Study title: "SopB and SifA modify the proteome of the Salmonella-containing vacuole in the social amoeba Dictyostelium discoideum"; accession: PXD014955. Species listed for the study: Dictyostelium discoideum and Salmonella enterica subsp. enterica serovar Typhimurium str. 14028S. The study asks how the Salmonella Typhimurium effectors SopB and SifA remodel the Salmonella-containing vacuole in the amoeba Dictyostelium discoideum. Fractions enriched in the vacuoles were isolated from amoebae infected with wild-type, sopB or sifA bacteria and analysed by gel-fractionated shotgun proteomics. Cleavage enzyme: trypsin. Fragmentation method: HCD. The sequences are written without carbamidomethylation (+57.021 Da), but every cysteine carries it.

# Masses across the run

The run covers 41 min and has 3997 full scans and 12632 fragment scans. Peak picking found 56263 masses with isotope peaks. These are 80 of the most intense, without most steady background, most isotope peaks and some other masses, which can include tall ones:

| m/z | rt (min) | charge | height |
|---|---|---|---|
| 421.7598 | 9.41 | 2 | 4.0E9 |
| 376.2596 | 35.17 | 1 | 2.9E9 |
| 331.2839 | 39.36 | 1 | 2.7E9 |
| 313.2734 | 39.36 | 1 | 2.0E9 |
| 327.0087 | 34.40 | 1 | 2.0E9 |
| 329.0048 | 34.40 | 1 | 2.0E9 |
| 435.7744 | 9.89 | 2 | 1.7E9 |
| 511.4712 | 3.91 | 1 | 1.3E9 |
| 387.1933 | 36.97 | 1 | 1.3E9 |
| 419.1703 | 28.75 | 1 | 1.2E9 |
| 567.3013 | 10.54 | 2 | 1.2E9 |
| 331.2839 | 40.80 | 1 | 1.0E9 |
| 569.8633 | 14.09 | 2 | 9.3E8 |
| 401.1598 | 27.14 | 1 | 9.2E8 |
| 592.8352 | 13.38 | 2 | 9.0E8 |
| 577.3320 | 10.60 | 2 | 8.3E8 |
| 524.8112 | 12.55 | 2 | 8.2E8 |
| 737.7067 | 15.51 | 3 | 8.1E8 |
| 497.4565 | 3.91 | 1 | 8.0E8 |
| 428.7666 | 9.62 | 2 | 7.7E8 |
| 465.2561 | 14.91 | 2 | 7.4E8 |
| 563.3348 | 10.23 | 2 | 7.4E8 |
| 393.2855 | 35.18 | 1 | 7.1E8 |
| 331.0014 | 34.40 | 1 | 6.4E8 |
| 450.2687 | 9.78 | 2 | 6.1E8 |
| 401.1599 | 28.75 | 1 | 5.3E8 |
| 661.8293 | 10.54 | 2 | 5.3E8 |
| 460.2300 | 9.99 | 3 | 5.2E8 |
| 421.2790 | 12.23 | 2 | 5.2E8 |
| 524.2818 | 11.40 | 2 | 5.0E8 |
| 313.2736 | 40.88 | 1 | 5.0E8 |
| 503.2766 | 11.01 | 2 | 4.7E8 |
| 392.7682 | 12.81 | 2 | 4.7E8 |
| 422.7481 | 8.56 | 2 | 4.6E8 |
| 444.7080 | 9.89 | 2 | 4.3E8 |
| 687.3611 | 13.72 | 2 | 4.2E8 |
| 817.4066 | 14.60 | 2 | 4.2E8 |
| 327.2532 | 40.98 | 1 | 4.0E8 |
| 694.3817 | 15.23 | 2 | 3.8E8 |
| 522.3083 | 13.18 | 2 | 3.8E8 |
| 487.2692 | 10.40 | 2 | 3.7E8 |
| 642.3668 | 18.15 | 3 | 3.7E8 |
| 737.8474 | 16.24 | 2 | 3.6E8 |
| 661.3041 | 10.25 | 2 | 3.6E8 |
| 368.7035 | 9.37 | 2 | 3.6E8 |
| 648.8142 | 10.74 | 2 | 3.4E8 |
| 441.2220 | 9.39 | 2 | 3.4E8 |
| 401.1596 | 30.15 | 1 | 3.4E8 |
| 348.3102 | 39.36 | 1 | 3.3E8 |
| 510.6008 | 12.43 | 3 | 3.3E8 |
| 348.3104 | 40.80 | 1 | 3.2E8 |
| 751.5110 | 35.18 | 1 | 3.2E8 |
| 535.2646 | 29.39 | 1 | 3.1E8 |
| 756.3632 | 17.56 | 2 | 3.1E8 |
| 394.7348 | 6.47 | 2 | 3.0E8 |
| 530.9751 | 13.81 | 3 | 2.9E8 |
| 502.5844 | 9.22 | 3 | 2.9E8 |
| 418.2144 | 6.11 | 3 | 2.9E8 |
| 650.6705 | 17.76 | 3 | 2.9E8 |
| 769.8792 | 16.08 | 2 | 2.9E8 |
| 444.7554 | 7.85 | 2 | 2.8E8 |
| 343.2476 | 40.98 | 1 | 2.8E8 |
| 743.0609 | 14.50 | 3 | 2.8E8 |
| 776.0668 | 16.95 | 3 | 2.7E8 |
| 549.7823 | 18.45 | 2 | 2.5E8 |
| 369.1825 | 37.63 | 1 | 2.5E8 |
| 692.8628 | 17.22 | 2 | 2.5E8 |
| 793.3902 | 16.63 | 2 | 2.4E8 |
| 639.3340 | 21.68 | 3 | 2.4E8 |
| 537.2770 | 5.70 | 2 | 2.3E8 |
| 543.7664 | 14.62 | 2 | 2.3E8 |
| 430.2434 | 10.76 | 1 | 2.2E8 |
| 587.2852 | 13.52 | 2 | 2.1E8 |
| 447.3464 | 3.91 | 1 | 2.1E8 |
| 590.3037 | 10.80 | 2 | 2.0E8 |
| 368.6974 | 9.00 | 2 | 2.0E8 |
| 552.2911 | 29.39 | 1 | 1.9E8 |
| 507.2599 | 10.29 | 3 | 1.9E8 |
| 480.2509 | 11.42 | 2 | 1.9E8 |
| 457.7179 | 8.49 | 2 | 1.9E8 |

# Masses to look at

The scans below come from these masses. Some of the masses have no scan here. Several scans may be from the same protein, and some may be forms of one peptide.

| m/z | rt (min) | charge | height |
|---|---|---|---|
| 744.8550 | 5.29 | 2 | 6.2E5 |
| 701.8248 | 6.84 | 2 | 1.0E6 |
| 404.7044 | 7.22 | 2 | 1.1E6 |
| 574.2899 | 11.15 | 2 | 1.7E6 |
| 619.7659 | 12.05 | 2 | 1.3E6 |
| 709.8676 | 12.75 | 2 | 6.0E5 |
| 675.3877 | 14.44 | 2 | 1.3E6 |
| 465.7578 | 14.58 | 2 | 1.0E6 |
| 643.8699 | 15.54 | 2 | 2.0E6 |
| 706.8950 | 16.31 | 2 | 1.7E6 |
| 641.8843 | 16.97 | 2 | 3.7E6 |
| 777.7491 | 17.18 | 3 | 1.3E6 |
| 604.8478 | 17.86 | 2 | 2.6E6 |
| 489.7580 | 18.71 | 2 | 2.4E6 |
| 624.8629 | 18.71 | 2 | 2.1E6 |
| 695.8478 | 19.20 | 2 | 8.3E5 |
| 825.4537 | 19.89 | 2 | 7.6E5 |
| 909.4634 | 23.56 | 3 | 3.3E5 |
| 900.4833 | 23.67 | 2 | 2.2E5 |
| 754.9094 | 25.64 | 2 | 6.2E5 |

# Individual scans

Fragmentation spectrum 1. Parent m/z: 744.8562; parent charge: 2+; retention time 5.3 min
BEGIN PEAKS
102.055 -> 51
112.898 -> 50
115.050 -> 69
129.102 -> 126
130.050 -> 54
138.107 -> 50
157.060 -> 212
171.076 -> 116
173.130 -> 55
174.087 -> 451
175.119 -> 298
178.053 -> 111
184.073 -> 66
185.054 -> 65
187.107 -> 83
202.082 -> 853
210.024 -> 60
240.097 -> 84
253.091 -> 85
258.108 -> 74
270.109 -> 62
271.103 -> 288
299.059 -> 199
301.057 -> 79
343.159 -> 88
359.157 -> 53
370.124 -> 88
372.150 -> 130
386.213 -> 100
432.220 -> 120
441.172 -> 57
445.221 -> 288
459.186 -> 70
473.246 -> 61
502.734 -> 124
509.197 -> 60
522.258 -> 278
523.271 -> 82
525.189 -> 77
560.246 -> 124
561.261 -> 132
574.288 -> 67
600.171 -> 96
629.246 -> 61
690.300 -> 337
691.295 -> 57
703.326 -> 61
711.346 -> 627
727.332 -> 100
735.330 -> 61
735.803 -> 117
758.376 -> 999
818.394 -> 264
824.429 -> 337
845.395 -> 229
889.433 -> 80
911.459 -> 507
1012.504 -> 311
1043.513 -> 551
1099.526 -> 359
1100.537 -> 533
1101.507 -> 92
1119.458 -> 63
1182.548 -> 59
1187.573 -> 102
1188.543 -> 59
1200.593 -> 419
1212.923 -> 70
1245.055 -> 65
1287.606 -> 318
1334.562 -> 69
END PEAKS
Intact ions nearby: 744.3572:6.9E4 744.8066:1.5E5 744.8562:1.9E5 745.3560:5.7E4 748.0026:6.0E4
Peak assignments:
y5: 523.27
y7: 711.35
y8: 824.43
y9: 911.46
y10: 1012.50
y11: 1099.53
y12: 1200.59
y13: 1287.61
b2: 202.08
y1-H2O: 129.10
b2-H2O: 184.07
b2-NH3: 185.05
b3-H2O: 271.10
b4-H2O: 372.15
b5-H2O: 459.19
a2: 174.09
Peptide call: NSSTSTSISTSTSTK (confident)
Source protein: BRCT domain-containing protein (DDB_G0292714, Q54D26)

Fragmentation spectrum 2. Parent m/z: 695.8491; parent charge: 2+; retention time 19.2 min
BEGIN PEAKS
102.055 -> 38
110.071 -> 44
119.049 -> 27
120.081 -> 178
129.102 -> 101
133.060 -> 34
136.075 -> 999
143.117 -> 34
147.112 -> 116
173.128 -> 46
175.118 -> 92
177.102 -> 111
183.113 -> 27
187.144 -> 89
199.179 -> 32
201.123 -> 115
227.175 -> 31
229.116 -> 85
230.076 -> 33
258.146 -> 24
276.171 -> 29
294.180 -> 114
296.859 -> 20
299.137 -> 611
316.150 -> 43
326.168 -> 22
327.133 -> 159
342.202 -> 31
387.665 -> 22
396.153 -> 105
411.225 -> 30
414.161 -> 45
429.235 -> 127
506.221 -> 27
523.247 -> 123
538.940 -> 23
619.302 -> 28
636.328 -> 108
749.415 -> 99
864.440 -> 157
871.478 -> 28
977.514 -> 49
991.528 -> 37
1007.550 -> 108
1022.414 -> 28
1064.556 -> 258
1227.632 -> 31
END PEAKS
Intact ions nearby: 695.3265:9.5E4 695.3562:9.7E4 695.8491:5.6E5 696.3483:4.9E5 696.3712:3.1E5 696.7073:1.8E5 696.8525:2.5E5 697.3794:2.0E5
Peak assignments:
y1: 147.11
y2: 294.18
y4: 523.25
y5: 636.33
y6: 749.42
y7: 864.44
y8: 977.51
y9: 1064.56
y10: 1227.63
b2: 327.13
b3: 414.16
y1-H2O: 129.10
y2-H2O: 276.17
y4-NH3: 506.22
y5-NH3: 619.30
b3-H2O: 396.15
a2: 299.14
internal SI-CO: 173.13
internal SI-H2O: 183.11
internal LI-CO: 199.18
internal SI: 201.12
internal LI: 227.18
internal ID: 229.12
internal ND: 230.08
internal SID: 316.15
internal IDL: 342.20
immonium F: 120.08
immonium Y: 136.08
Peptide call: YYSIDLINDFK (confident)
Source protein: BRCT domain-containing protein (DDB_G0292714, Q54D26)

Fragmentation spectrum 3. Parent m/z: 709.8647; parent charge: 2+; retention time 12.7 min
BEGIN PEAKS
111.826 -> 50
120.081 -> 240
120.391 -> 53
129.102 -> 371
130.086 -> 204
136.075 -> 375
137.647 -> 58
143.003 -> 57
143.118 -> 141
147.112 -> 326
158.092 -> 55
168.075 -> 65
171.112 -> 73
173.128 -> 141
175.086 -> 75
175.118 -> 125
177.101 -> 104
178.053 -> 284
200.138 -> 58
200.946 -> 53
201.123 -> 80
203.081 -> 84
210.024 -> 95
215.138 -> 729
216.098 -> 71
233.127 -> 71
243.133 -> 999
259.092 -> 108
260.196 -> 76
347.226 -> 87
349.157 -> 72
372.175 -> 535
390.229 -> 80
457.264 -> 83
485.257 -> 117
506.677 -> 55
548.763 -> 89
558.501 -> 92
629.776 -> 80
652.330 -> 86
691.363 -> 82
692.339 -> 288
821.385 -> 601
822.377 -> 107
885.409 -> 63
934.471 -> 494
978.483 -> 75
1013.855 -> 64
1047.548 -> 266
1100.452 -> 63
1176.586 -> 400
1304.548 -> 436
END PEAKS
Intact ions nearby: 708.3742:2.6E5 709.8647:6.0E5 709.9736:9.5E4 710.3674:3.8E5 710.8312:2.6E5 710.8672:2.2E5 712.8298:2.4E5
Peak assignments:
y1: 147.11
y2: 260.20
y3: 347.23
y6: 692.34
y7: 821.39
y8: 934.47
y9: 1047.55
y10: 1176.59
b2: 243.13
b3: 372.18
b4: 485.26
y1-H2O: 129.10
y1-NH3: 130.09
a2: 215.14
a4: 457.26
internal SI-CO: 173.13
internal SI: 201.12
internal EE: 259.09
Peptide call: IEELIESEESIK (confident)
Source protein: BRCT domain-containing protein (DDB_G0292714, Q54D26)

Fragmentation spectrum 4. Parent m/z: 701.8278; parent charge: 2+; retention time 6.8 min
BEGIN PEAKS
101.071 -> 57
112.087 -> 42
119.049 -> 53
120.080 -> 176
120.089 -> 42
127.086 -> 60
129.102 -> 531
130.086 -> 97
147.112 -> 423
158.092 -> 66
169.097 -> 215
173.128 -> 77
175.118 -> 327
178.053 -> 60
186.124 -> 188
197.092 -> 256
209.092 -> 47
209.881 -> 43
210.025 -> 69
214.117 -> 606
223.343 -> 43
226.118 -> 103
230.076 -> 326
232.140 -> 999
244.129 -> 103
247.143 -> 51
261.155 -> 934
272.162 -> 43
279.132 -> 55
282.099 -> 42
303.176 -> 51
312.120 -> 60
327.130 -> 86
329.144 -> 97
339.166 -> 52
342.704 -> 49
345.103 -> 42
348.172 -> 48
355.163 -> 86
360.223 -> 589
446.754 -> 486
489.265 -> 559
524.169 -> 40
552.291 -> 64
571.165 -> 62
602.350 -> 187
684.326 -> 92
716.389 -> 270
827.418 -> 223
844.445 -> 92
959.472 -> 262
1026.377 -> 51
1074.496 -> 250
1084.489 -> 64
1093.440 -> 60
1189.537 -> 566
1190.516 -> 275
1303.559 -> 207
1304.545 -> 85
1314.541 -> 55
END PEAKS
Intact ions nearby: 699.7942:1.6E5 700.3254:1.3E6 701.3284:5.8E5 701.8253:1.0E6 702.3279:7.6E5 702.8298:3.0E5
Peak assignments:
y1: 147.11
y2: 261.16
y3: 360.22
y4: 489.27
y5: 602.35
y6: 716.39
y7: 844.45
y8: 959.47
y9: 1074.50
y10: 1189.54
y11: 1303.56
b2: 214.12
b3: 329.14
y1-H2O: 129.10
y1-NH3: 130.09
y2-NH3: 244.13
y7-NH3: 827.42
b2-NH3: 197.09
b3-NH3: 312.12
a2: 186.12
internal ND: 230.08
internal NDD: 345.10
immonium Q: 101.07
Peptide call: VNDDDQNLEVNK (confident)
Source protein: BRCT domain-containing protein (DDB_G0292714, Q54D26)

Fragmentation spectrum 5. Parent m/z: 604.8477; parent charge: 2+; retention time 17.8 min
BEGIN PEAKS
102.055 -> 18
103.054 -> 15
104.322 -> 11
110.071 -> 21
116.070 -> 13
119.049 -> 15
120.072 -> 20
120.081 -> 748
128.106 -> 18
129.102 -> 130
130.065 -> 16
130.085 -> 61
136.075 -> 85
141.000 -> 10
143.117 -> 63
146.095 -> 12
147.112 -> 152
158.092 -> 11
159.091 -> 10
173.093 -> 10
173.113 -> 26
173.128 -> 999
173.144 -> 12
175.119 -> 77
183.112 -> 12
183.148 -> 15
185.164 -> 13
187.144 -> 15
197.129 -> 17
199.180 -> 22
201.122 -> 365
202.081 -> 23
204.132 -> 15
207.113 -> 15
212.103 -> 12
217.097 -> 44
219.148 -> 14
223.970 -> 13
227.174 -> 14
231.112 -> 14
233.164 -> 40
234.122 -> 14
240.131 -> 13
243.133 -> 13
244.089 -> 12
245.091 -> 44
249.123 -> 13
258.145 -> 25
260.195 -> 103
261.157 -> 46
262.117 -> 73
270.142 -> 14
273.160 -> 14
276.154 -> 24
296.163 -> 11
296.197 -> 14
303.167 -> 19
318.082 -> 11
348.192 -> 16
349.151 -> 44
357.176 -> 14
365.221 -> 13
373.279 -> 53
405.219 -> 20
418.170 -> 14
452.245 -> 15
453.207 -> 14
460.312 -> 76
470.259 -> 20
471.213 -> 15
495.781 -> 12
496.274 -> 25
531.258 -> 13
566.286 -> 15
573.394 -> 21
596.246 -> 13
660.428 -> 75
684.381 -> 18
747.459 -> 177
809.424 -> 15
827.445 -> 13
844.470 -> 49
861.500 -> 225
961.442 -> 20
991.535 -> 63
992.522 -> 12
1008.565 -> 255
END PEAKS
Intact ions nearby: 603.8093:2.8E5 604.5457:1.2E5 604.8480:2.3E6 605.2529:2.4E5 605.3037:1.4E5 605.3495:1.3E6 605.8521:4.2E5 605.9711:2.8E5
Peak assignments:
y1: 147.11
y2: 260.20
y3: 373.28
y4: 460.31
y5: 573.39
y6: 660.43
y7: 747.46
y8: 861.50
y9: 1008.57
b2: 201.12
b3: 348.19
y1-H2O: 129.10
y1-NH3: 130.09
y8-NH3: 844.47
y9-NH3: 991.54
y9-H2O++: 495.78
y9-NH3++: 496.27
b2-H2O: 183.11
b5-H2O: 531.26
a2: 173.13
internal IL-CO: 199.18
internal NS: 202.08
internal IL: 227.17
internal LF-CO: 233.16
internal FN-CO: 234.12
internal LF: 261.16
internal FN: 262.12
internal FNS: 349.15
immonium F: 120.08
Peptide call: SLFNSSLSILK (confident)
Source protein: BRCT domain-containing protein (DDB_G0292714, Q54D26)

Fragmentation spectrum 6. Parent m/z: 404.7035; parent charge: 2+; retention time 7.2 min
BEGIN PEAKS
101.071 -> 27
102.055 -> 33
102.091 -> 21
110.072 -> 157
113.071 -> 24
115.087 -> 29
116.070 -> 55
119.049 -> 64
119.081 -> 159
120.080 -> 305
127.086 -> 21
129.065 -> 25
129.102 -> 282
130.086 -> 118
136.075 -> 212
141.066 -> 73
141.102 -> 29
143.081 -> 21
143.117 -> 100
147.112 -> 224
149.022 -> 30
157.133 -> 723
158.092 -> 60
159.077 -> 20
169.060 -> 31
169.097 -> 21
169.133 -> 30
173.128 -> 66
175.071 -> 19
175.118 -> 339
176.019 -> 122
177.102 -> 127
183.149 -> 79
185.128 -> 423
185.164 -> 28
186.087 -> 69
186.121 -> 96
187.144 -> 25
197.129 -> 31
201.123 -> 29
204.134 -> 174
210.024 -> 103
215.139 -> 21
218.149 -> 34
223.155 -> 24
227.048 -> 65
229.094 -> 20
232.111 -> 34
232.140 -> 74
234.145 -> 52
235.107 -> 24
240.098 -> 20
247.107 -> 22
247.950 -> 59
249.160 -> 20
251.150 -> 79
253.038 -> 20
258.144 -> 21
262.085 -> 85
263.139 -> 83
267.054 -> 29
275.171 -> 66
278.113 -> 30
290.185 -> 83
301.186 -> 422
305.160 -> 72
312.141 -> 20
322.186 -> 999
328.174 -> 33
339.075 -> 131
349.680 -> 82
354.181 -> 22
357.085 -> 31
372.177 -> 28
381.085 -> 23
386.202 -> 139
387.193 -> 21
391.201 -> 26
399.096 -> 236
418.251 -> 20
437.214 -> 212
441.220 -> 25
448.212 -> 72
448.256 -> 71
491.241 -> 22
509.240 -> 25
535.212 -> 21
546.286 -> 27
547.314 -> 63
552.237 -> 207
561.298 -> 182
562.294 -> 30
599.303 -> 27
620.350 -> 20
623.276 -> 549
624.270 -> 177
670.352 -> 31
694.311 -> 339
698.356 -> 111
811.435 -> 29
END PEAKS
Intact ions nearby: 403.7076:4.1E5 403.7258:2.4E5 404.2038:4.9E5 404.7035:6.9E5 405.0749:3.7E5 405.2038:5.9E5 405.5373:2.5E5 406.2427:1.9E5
Peak assignments:
y1: 147.11
y2: 204.13
y3: 301.19
y4: 448.26
y6++: 354.18
b2: 262.09
y1-H2O: 129.10
y1-NH3: 130.09
y2-H2O: 186.12
immonium F: 120.08
Peptide call: TCVFPGK (fairly confident)
Source protein: Transmembrane protein (DDB_G0268892, Q55EH9)
Apparently also in the isolation window: LAADDFR (2+, m/z 404.20): y1 175.12, b2 185.13, y2 322.19, y3 437.21, y4 552.24, y5 623.28, y6 694.31

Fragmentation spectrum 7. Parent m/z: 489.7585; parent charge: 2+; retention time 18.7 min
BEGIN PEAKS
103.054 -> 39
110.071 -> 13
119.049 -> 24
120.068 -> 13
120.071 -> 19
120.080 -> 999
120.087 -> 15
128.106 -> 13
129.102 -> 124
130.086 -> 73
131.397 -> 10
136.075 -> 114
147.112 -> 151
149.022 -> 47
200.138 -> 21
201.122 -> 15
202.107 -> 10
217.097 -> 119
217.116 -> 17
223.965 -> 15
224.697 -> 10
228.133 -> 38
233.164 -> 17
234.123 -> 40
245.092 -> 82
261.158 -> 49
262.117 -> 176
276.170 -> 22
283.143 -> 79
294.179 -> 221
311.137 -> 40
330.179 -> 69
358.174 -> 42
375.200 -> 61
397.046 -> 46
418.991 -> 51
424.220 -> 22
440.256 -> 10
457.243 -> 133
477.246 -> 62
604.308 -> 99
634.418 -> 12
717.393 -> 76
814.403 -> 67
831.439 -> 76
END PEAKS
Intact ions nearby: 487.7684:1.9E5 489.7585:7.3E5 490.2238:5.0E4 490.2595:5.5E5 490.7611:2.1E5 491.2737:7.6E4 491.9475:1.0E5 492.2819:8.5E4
Peak assignments:
y1: 147.11
y2: 294.18
y3: 457.24
y4: 604.31
y5: 717.39
y6: 831.44
b2: 262.12
b3: 375.20
y1-H2O: 129.10
y1-NH3: 130.09
y2-H2O: 276.17
b2-NH3: 245.09
b3-NH3: 358.17
a2: 234.12
internal NL-CO: 200.14
internal NL: 228.13
internal LF-CO: 233.16
internal LF: 261.16
internal FY-CO: 283.14
internal FY: 311.14
internal LFY: 424.22
immonium F: 120.08
immonium Y: 136.08
Peptide call: FNLFYFK (confident)
Source protein: BRCT domain-containing protein (DDB_G0292714, Q54D26)

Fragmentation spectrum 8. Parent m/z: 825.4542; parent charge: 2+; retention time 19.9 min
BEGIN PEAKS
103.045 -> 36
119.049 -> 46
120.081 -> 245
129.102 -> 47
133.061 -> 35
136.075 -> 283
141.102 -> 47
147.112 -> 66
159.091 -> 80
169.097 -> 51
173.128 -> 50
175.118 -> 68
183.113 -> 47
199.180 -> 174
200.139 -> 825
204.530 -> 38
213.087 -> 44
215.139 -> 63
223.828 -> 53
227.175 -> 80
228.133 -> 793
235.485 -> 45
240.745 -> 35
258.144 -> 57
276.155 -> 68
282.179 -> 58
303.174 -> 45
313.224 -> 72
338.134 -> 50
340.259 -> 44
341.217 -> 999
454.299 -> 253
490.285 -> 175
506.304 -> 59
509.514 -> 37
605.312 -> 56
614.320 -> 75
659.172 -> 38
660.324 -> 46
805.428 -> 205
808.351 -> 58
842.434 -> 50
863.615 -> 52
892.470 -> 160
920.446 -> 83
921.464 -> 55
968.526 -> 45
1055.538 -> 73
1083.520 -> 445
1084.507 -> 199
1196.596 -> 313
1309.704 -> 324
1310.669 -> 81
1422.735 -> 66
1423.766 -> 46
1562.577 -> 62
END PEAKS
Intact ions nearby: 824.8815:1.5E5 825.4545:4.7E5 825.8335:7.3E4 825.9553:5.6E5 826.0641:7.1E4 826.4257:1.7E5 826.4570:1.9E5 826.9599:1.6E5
Peak assignments:
y1: 147.11
y2: 276.16
y4: 490.29
y5: 605.31
y7: 805.43
y8: 920.45
y9: 1083.52
y10: 1196.60
b2: 228.13
b3: 341.22
b4: 454.30
y1-H2O: 129.10
y2-H2O: 258.14
a2: 200.14
a3: 313.22
internal LI-CO: 199.18
internal TI: 215.14
internal LI: 227.18
internal LII: 340.26
immonium Y: 136.08
Peptide call: NLIIIYDSIDTIEK (confident)
Source protein: BRCT domain-containing protein (DDB_G0292714, Q54D26)

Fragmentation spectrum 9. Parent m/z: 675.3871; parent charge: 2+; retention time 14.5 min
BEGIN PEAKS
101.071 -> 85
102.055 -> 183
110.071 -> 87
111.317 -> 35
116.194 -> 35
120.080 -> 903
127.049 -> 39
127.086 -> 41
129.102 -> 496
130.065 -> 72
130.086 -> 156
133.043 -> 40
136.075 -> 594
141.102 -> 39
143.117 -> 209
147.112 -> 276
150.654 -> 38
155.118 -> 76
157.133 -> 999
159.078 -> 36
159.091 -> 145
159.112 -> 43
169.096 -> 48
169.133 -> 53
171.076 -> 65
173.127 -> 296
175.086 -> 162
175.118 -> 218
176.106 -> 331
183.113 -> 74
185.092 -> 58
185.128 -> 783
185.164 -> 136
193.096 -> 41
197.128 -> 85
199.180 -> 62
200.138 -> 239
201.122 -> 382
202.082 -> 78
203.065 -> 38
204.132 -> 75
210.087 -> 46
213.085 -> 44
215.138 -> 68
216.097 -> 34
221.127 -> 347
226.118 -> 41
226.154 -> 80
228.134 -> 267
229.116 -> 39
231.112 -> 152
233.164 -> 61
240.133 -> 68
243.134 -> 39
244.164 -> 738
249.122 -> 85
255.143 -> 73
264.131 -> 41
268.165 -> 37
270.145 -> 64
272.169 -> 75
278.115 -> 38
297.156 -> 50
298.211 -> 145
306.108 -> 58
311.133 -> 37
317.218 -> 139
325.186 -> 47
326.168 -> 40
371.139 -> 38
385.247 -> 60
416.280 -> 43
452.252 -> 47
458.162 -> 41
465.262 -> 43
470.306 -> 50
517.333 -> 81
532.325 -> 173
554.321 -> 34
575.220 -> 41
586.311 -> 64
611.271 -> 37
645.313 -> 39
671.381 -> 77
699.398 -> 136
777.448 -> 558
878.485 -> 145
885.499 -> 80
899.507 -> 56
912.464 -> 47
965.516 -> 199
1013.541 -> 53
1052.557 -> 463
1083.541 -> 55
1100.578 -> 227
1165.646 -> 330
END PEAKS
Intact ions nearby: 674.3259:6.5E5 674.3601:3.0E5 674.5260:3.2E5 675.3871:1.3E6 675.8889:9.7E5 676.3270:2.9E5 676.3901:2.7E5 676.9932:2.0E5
Peak assignments:
y1: 147.11
y3: 317.22
y4: 416.28
y5: 517.33
y7: 777.45
y8: 878.49
y9: 965.52
y10: 1052.56
y11: 1165.65
b2: 185.13
b3: 298.21
b4: 385.25
y1-H2O: 129.10
y1-NH3: 130.09
a2: 157.13
immonium Y: 136.08
Peptide call: AILSSTPYTVGLK (confident)
Source protein: Crystal protein (cryS, P21837)

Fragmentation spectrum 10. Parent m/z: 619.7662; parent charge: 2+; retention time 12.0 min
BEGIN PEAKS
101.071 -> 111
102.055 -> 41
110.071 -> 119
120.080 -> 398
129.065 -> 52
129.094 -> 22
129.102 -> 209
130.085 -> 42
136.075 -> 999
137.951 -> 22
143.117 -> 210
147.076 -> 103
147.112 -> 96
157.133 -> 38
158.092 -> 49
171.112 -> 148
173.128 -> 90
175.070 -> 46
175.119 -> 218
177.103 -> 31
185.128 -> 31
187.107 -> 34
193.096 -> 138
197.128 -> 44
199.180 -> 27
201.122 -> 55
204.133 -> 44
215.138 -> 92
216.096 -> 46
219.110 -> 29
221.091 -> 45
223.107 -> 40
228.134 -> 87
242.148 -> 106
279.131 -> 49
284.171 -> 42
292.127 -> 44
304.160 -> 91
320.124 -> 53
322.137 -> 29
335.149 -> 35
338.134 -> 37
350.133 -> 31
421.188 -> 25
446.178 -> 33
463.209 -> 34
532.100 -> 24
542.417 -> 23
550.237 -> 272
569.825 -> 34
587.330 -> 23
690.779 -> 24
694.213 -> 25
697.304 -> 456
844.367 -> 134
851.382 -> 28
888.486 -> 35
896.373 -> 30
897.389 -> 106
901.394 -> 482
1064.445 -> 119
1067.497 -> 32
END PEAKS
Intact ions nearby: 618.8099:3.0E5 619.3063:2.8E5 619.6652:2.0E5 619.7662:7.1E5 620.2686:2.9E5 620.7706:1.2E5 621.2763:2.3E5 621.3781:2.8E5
Peak assignments:
y1: 175.12
y2: 335.15
y3: 463.21
y4: 550.24
y5: 697.30
y6: 844.37
y7: 901.39
y8: 1064.45
b2: 175.07
b3: 338.13
y1-NH3: 158.09
y3-NH3: 446.18
b3-H2O: 320.12
a2: 147.08
internal YG-CO: 193.10
internal SQ: 216.10
internal YG: 221.09
immonium Q: 101.07
immonium F: 120.08
immonium Y: 136.08
Peptide call: SSYGFFSQCR (confident)
Source protein: BRCT domain-containing protein (DDB_G0292714, Q54D26)

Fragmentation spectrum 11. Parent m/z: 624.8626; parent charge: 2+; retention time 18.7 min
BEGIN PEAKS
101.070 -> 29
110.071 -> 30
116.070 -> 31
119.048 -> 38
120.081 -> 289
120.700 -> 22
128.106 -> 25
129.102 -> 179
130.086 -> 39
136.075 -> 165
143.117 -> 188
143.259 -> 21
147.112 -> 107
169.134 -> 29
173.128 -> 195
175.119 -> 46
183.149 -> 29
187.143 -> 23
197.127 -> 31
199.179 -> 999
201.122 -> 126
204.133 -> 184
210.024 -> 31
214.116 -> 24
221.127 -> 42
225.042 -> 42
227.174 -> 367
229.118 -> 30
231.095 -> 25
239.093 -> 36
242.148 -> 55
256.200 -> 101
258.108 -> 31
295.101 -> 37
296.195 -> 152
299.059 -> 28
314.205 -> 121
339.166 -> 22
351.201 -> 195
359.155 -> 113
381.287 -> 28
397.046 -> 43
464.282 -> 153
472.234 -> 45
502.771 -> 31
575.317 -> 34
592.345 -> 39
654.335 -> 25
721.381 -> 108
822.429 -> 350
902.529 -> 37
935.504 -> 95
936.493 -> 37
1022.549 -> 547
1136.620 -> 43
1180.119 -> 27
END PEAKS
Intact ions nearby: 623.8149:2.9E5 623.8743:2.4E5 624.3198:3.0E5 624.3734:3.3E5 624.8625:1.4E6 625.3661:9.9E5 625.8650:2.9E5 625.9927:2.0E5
Peak assignments:
y1: 147.11
y2: 204.13
y3: 351.20
y4: 464.28
y5: 592.35
y6: 721.38
y7: 822.43
y8: 935.50
y9: 1022.55
b2: 227.17
b3: 314.21
y1-H2O: 129.10
y1-NH3: 130.09
y5-NH3: 575.32
y9-H2O++: 502.77
b3-H2O: 296.20
a2: 199.18
internal LS-CO: 173.13
internal LS: 201.12
internal TE: 231.10
internal QL: 242.15
internal EQ: 258.11
internal TEQ: 359.16
internal ITEQ: 472.23
immonium Q: 101.07
immonium F: 120.08
Peptide call: LLSITEQLFGK (confident)
Source protein: BRCT domain-containing protein (DDB_G0292714, Q54D26)

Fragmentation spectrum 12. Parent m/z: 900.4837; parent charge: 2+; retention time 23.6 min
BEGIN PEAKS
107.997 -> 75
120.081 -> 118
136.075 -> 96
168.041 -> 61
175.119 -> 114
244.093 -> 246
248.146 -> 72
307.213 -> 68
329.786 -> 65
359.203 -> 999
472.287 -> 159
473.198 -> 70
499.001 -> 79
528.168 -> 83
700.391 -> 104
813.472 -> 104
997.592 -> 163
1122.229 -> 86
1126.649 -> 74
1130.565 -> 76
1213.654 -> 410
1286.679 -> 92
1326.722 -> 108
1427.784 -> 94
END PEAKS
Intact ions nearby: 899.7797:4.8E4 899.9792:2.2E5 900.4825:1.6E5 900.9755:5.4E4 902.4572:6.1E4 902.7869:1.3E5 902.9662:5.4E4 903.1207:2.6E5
Peak assignments:
y1: 175.12
y3: 359.20
y4: 472.29
y6: 700.39
y7: 813.47
y9: 997.59
y10: 1126.65
y13: 1427.78
b5: 473.20
internal NE: 244.09
Peptide call: GANETLSEALLDLIPSR at M+1 (confident)
Source protein: BRCT domain-containing protein (DDB_G0292714, Q54D26)

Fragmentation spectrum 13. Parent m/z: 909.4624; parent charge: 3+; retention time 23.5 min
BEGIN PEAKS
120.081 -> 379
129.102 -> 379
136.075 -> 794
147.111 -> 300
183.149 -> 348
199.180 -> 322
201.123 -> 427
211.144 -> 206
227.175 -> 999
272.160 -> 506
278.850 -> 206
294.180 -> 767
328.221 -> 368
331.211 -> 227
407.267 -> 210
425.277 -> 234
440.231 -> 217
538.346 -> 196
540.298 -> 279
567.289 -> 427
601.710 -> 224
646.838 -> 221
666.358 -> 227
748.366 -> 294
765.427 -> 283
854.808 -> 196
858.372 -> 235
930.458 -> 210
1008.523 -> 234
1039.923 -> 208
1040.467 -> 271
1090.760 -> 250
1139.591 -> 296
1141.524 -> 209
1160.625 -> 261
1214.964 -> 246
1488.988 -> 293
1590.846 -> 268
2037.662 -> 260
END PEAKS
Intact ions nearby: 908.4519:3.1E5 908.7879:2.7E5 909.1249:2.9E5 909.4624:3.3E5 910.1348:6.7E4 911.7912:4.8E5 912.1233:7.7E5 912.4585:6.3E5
Peak assignments: none made
Peptide call: unidentified

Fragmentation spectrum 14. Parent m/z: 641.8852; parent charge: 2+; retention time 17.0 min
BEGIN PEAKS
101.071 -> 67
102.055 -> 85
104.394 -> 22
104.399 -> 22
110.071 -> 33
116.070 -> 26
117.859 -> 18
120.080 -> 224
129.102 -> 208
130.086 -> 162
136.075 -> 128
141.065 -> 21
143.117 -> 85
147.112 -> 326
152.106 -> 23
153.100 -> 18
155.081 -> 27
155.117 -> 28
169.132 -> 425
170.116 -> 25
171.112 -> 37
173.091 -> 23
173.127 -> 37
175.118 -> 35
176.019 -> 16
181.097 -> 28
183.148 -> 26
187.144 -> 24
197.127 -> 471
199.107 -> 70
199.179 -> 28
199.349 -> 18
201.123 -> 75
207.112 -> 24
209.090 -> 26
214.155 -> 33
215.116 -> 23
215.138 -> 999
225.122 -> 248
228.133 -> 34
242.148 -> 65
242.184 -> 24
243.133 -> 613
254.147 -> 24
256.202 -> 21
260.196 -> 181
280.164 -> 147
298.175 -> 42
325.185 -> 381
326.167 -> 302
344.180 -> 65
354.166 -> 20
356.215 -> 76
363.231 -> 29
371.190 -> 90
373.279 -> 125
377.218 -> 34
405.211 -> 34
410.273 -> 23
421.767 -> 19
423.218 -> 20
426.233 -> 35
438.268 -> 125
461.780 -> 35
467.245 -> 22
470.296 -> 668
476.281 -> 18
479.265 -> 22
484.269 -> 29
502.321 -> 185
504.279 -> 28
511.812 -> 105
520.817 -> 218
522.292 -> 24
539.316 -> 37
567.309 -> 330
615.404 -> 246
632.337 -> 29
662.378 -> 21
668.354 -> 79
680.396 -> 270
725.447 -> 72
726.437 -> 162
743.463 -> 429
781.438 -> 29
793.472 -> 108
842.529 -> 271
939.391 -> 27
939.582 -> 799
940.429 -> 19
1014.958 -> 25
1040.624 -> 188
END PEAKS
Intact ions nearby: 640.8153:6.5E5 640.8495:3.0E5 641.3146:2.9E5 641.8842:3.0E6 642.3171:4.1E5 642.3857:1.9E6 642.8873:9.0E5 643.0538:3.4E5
Peak assignments:
y1: 147.11
y2: 260.20
y3: 373.28
y4: 502.32
y5: 615.40
y6: 743.46
y7: 842.53
y7++: 421.77
y8: 939.58
y8++: 470.30
y9: 1040.62
y9++: 520.82
b2: 243.13
b3: 344.18
b6: 668.35
b7: 781.44
y1-H2O: 129.10
y1-NH3: 130.09
y2-H2O: 242.18
y6-H2O: 725.45
y6-NH3: 726.44
y6-H2O++: 363.23
y8-NH3++: 461.78
y9-H2O++: 511.81
b2-H2O: 225.12
b3-H2O: 326.17
b4-H2O: 423.22
b5-H2O: 522.29
a1: 102.06
a2: 215.14
internal PV-CO: 169.13
internal TP-CO: 171.11
internal TP-H2O: 181.10
internal PV: 197.13
internal TP: 199.11
internal QI-CO: 214.16
internal VQ: 228.13
internal QI: 242.15
internal TPV-H2O: 280.16
internal TPV: 298.18
internal PVQ: 325.19
internal IEI: 356.22
internal QIE: 371.19
internal TPVQ: 426.23
internal PVQI: 438.27
internal PVQIE: 567.31
internal PVQIEI: 680.40
immonium Q: 101.07
Peptide call: ELTPVQIEILK (confident)
Source protein: BRCT domain-containing protein (DDB_G0292714, Q54D26)

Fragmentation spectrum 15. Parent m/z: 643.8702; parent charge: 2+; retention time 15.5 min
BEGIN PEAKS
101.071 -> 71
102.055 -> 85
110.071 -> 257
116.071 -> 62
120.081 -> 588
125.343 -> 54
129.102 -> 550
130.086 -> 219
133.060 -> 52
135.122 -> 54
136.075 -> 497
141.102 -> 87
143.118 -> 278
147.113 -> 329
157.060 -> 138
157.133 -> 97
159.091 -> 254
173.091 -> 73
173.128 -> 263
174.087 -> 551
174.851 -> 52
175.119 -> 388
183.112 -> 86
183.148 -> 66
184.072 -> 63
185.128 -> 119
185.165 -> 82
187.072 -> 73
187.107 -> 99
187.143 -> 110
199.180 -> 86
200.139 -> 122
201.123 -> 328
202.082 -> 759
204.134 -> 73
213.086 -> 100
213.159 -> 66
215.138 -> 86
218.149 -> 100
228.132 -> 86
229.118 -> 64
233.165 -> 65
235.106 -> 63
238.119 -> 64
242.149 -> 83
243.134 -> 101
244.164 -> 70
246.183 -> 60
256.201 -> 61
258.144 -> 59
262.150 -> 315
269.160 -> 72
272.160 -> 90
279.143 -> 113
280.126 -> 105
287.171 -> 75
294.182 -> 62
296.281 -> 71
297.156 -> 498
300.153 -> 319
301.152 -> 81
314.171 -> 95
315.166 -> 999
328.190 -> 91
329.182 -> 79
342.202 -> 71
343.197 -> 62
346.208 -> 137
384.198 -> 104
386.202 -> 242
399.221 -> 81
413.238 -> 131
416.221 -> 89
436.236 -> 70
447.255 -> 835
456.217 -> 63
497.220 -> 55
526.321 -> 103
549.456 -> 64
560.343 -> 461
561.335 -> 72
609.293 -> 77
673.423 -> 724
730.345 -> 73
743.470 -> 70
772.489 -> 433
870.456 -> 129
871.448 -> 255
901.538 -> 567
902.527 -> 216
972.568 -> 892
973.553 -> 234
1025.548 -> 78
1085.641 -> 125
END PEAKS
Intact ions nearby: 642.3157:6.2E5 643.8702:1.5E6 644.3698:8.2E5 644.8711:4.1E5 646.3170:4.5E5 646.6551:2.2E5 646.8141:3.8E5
Peak assignments:
y1: 147.11
y2: 218.15
y3: 346.21
y4: 447.26
y5: 560.34
y6: 673.42
y7: 772.49
y8: 901.54
y9: 972.57
b2: 202.08
b3: 315.17
b4: 386.20
y1-H2O: 129.10
y1-NH3: 130.09
y2-H2O: 200.14
y2-NH3: 201.12
y3-NH3: 329.18
b2-H2O: 184.07
b3-H2O: 297.16
a2: 174.09
a3: 287.17
internal LA-CO: 157.13
internal LA: 185.13
internal VL-CO: 185.17
internal IT-CO: 187.14
internal VL: 213.16
internal IT: 215.14
internal EV: 229.12
internal SLA: 272.16
internal AEV: 300.15
internal TQA: 301.15
internal LAE: 314.17
internal EVL: 342.20
internal ITQ: 343.20
internal LAEV: 413.24
immonium Q: 101.07
immonium E: 102.06
Peptide call: NSLAEVLITQAK (confident)
Source protein: BRCT domain-containing protein (DDB_G0292714, Q54D26)

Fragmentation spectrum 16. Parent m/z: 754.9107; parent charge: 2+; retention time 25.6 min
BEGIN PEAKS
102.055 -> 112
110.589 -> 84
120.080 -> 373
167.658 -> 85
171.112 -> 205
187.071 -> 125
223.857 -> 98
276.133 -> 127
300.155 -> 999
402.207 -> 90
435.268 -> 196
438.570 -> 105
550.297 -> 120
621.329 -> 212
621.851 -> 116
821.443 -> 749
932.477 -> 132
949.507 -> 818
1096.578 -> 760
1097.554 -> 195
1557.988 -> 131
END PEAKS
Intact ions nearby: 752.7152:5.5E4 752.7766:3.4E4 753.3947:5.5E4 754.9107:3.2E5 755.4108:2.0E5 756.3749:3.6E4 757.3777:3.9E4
Peak assignments:
y3: 435.27
y4: 550.30
y5: 621.33
y7: 821.44
y8: 949.51
y9: 1096.58
b2: 171.11
b3: 300.16
y8-NH3: 932.48
internal GE: 187.07
internal FQ: 276.13
immonium E: 102.06
immonium F: 120.08
Peptide call: LGEIFQSIADIFR (confident)
Source protein: BRCT domain-containing protein (DDB_G0292714, Q54D26)

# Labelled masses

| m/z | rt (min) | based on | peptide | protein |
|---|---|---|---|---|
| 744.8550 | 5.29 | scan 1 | NSSTSTSISTSTSTK | BRCT domain-containing protein (Q54D26) |
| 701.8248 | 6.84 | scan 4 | VNDDDQNLEVNK | BRCT domain-containing protein (Q54D26) |
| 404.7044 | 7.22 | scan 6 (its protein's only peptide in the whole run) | TCVFPGK | Transmembrane protein (Q55EH9) (rests on one peptide) |
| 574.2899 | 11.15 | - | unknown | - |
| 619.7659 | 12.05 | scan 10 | SSYGFFSQCR | BRCT domain-containing protein (Q54D26) |
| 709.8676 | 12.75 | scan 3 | IEELIESEESIK | BRCT domain-containing protein (Q54D26) |
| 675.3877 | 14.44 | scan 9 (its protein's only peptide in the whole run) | AILSSTPYTVGLK | cryS (rests on one peptide) |
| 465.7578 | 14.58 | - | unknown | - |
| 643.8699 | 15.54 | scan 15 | NSLAEVLITQAK | BRCT domain-containing protein (Q54D26) |
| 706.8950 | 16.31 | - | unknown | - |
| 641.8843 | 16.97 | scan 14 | ELTPVQIEILK | BRCT domain-containing protein (Q54D26) |
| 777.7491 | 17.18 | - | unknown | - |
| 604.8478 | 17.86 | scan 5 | SLFNSSLSILK | BRCT domain-containing protein (Q54D26) |
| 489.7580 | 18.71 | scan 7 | FNLFYFK | BRCT domain-containing protein (Q54D26) |
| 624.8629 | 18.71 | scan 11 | LLSITEQLFGK | BRCT domain-containing protein (Q54D26) |
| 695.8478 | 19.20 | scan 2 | YYSIDLINDFK | BRCT domain-containing protein (Q54D26) |
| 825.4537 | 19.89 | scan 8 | NLIIIYDSIDTIEK | BRCT domain-containing protein (Q54D26) |
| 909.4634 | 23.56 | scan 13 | unknown | - |
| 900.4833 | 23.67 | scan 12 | GANETLSEALLDLIPSR at M+1 | BRCT domain-containing protein (Q54D26) |
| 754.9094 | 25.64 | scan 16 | LGEIFQSIADIFR | BRCT domain-containing protein (Q54D26) |

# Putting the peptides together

- Scans 1, 2, 3, 4, 5, 7, 8, 10, 11, 12, 14, 15 and 16: 13 peptides of BRCT domain-containing protein (DDB_G0292714, Q54D26). These scans cover residues 101-111, 311-344, 404-415, 552-582, 639-649, 739-748, 973-983, 1035-1047, 1377-1388 and 1408-1418 of its 1481 residues.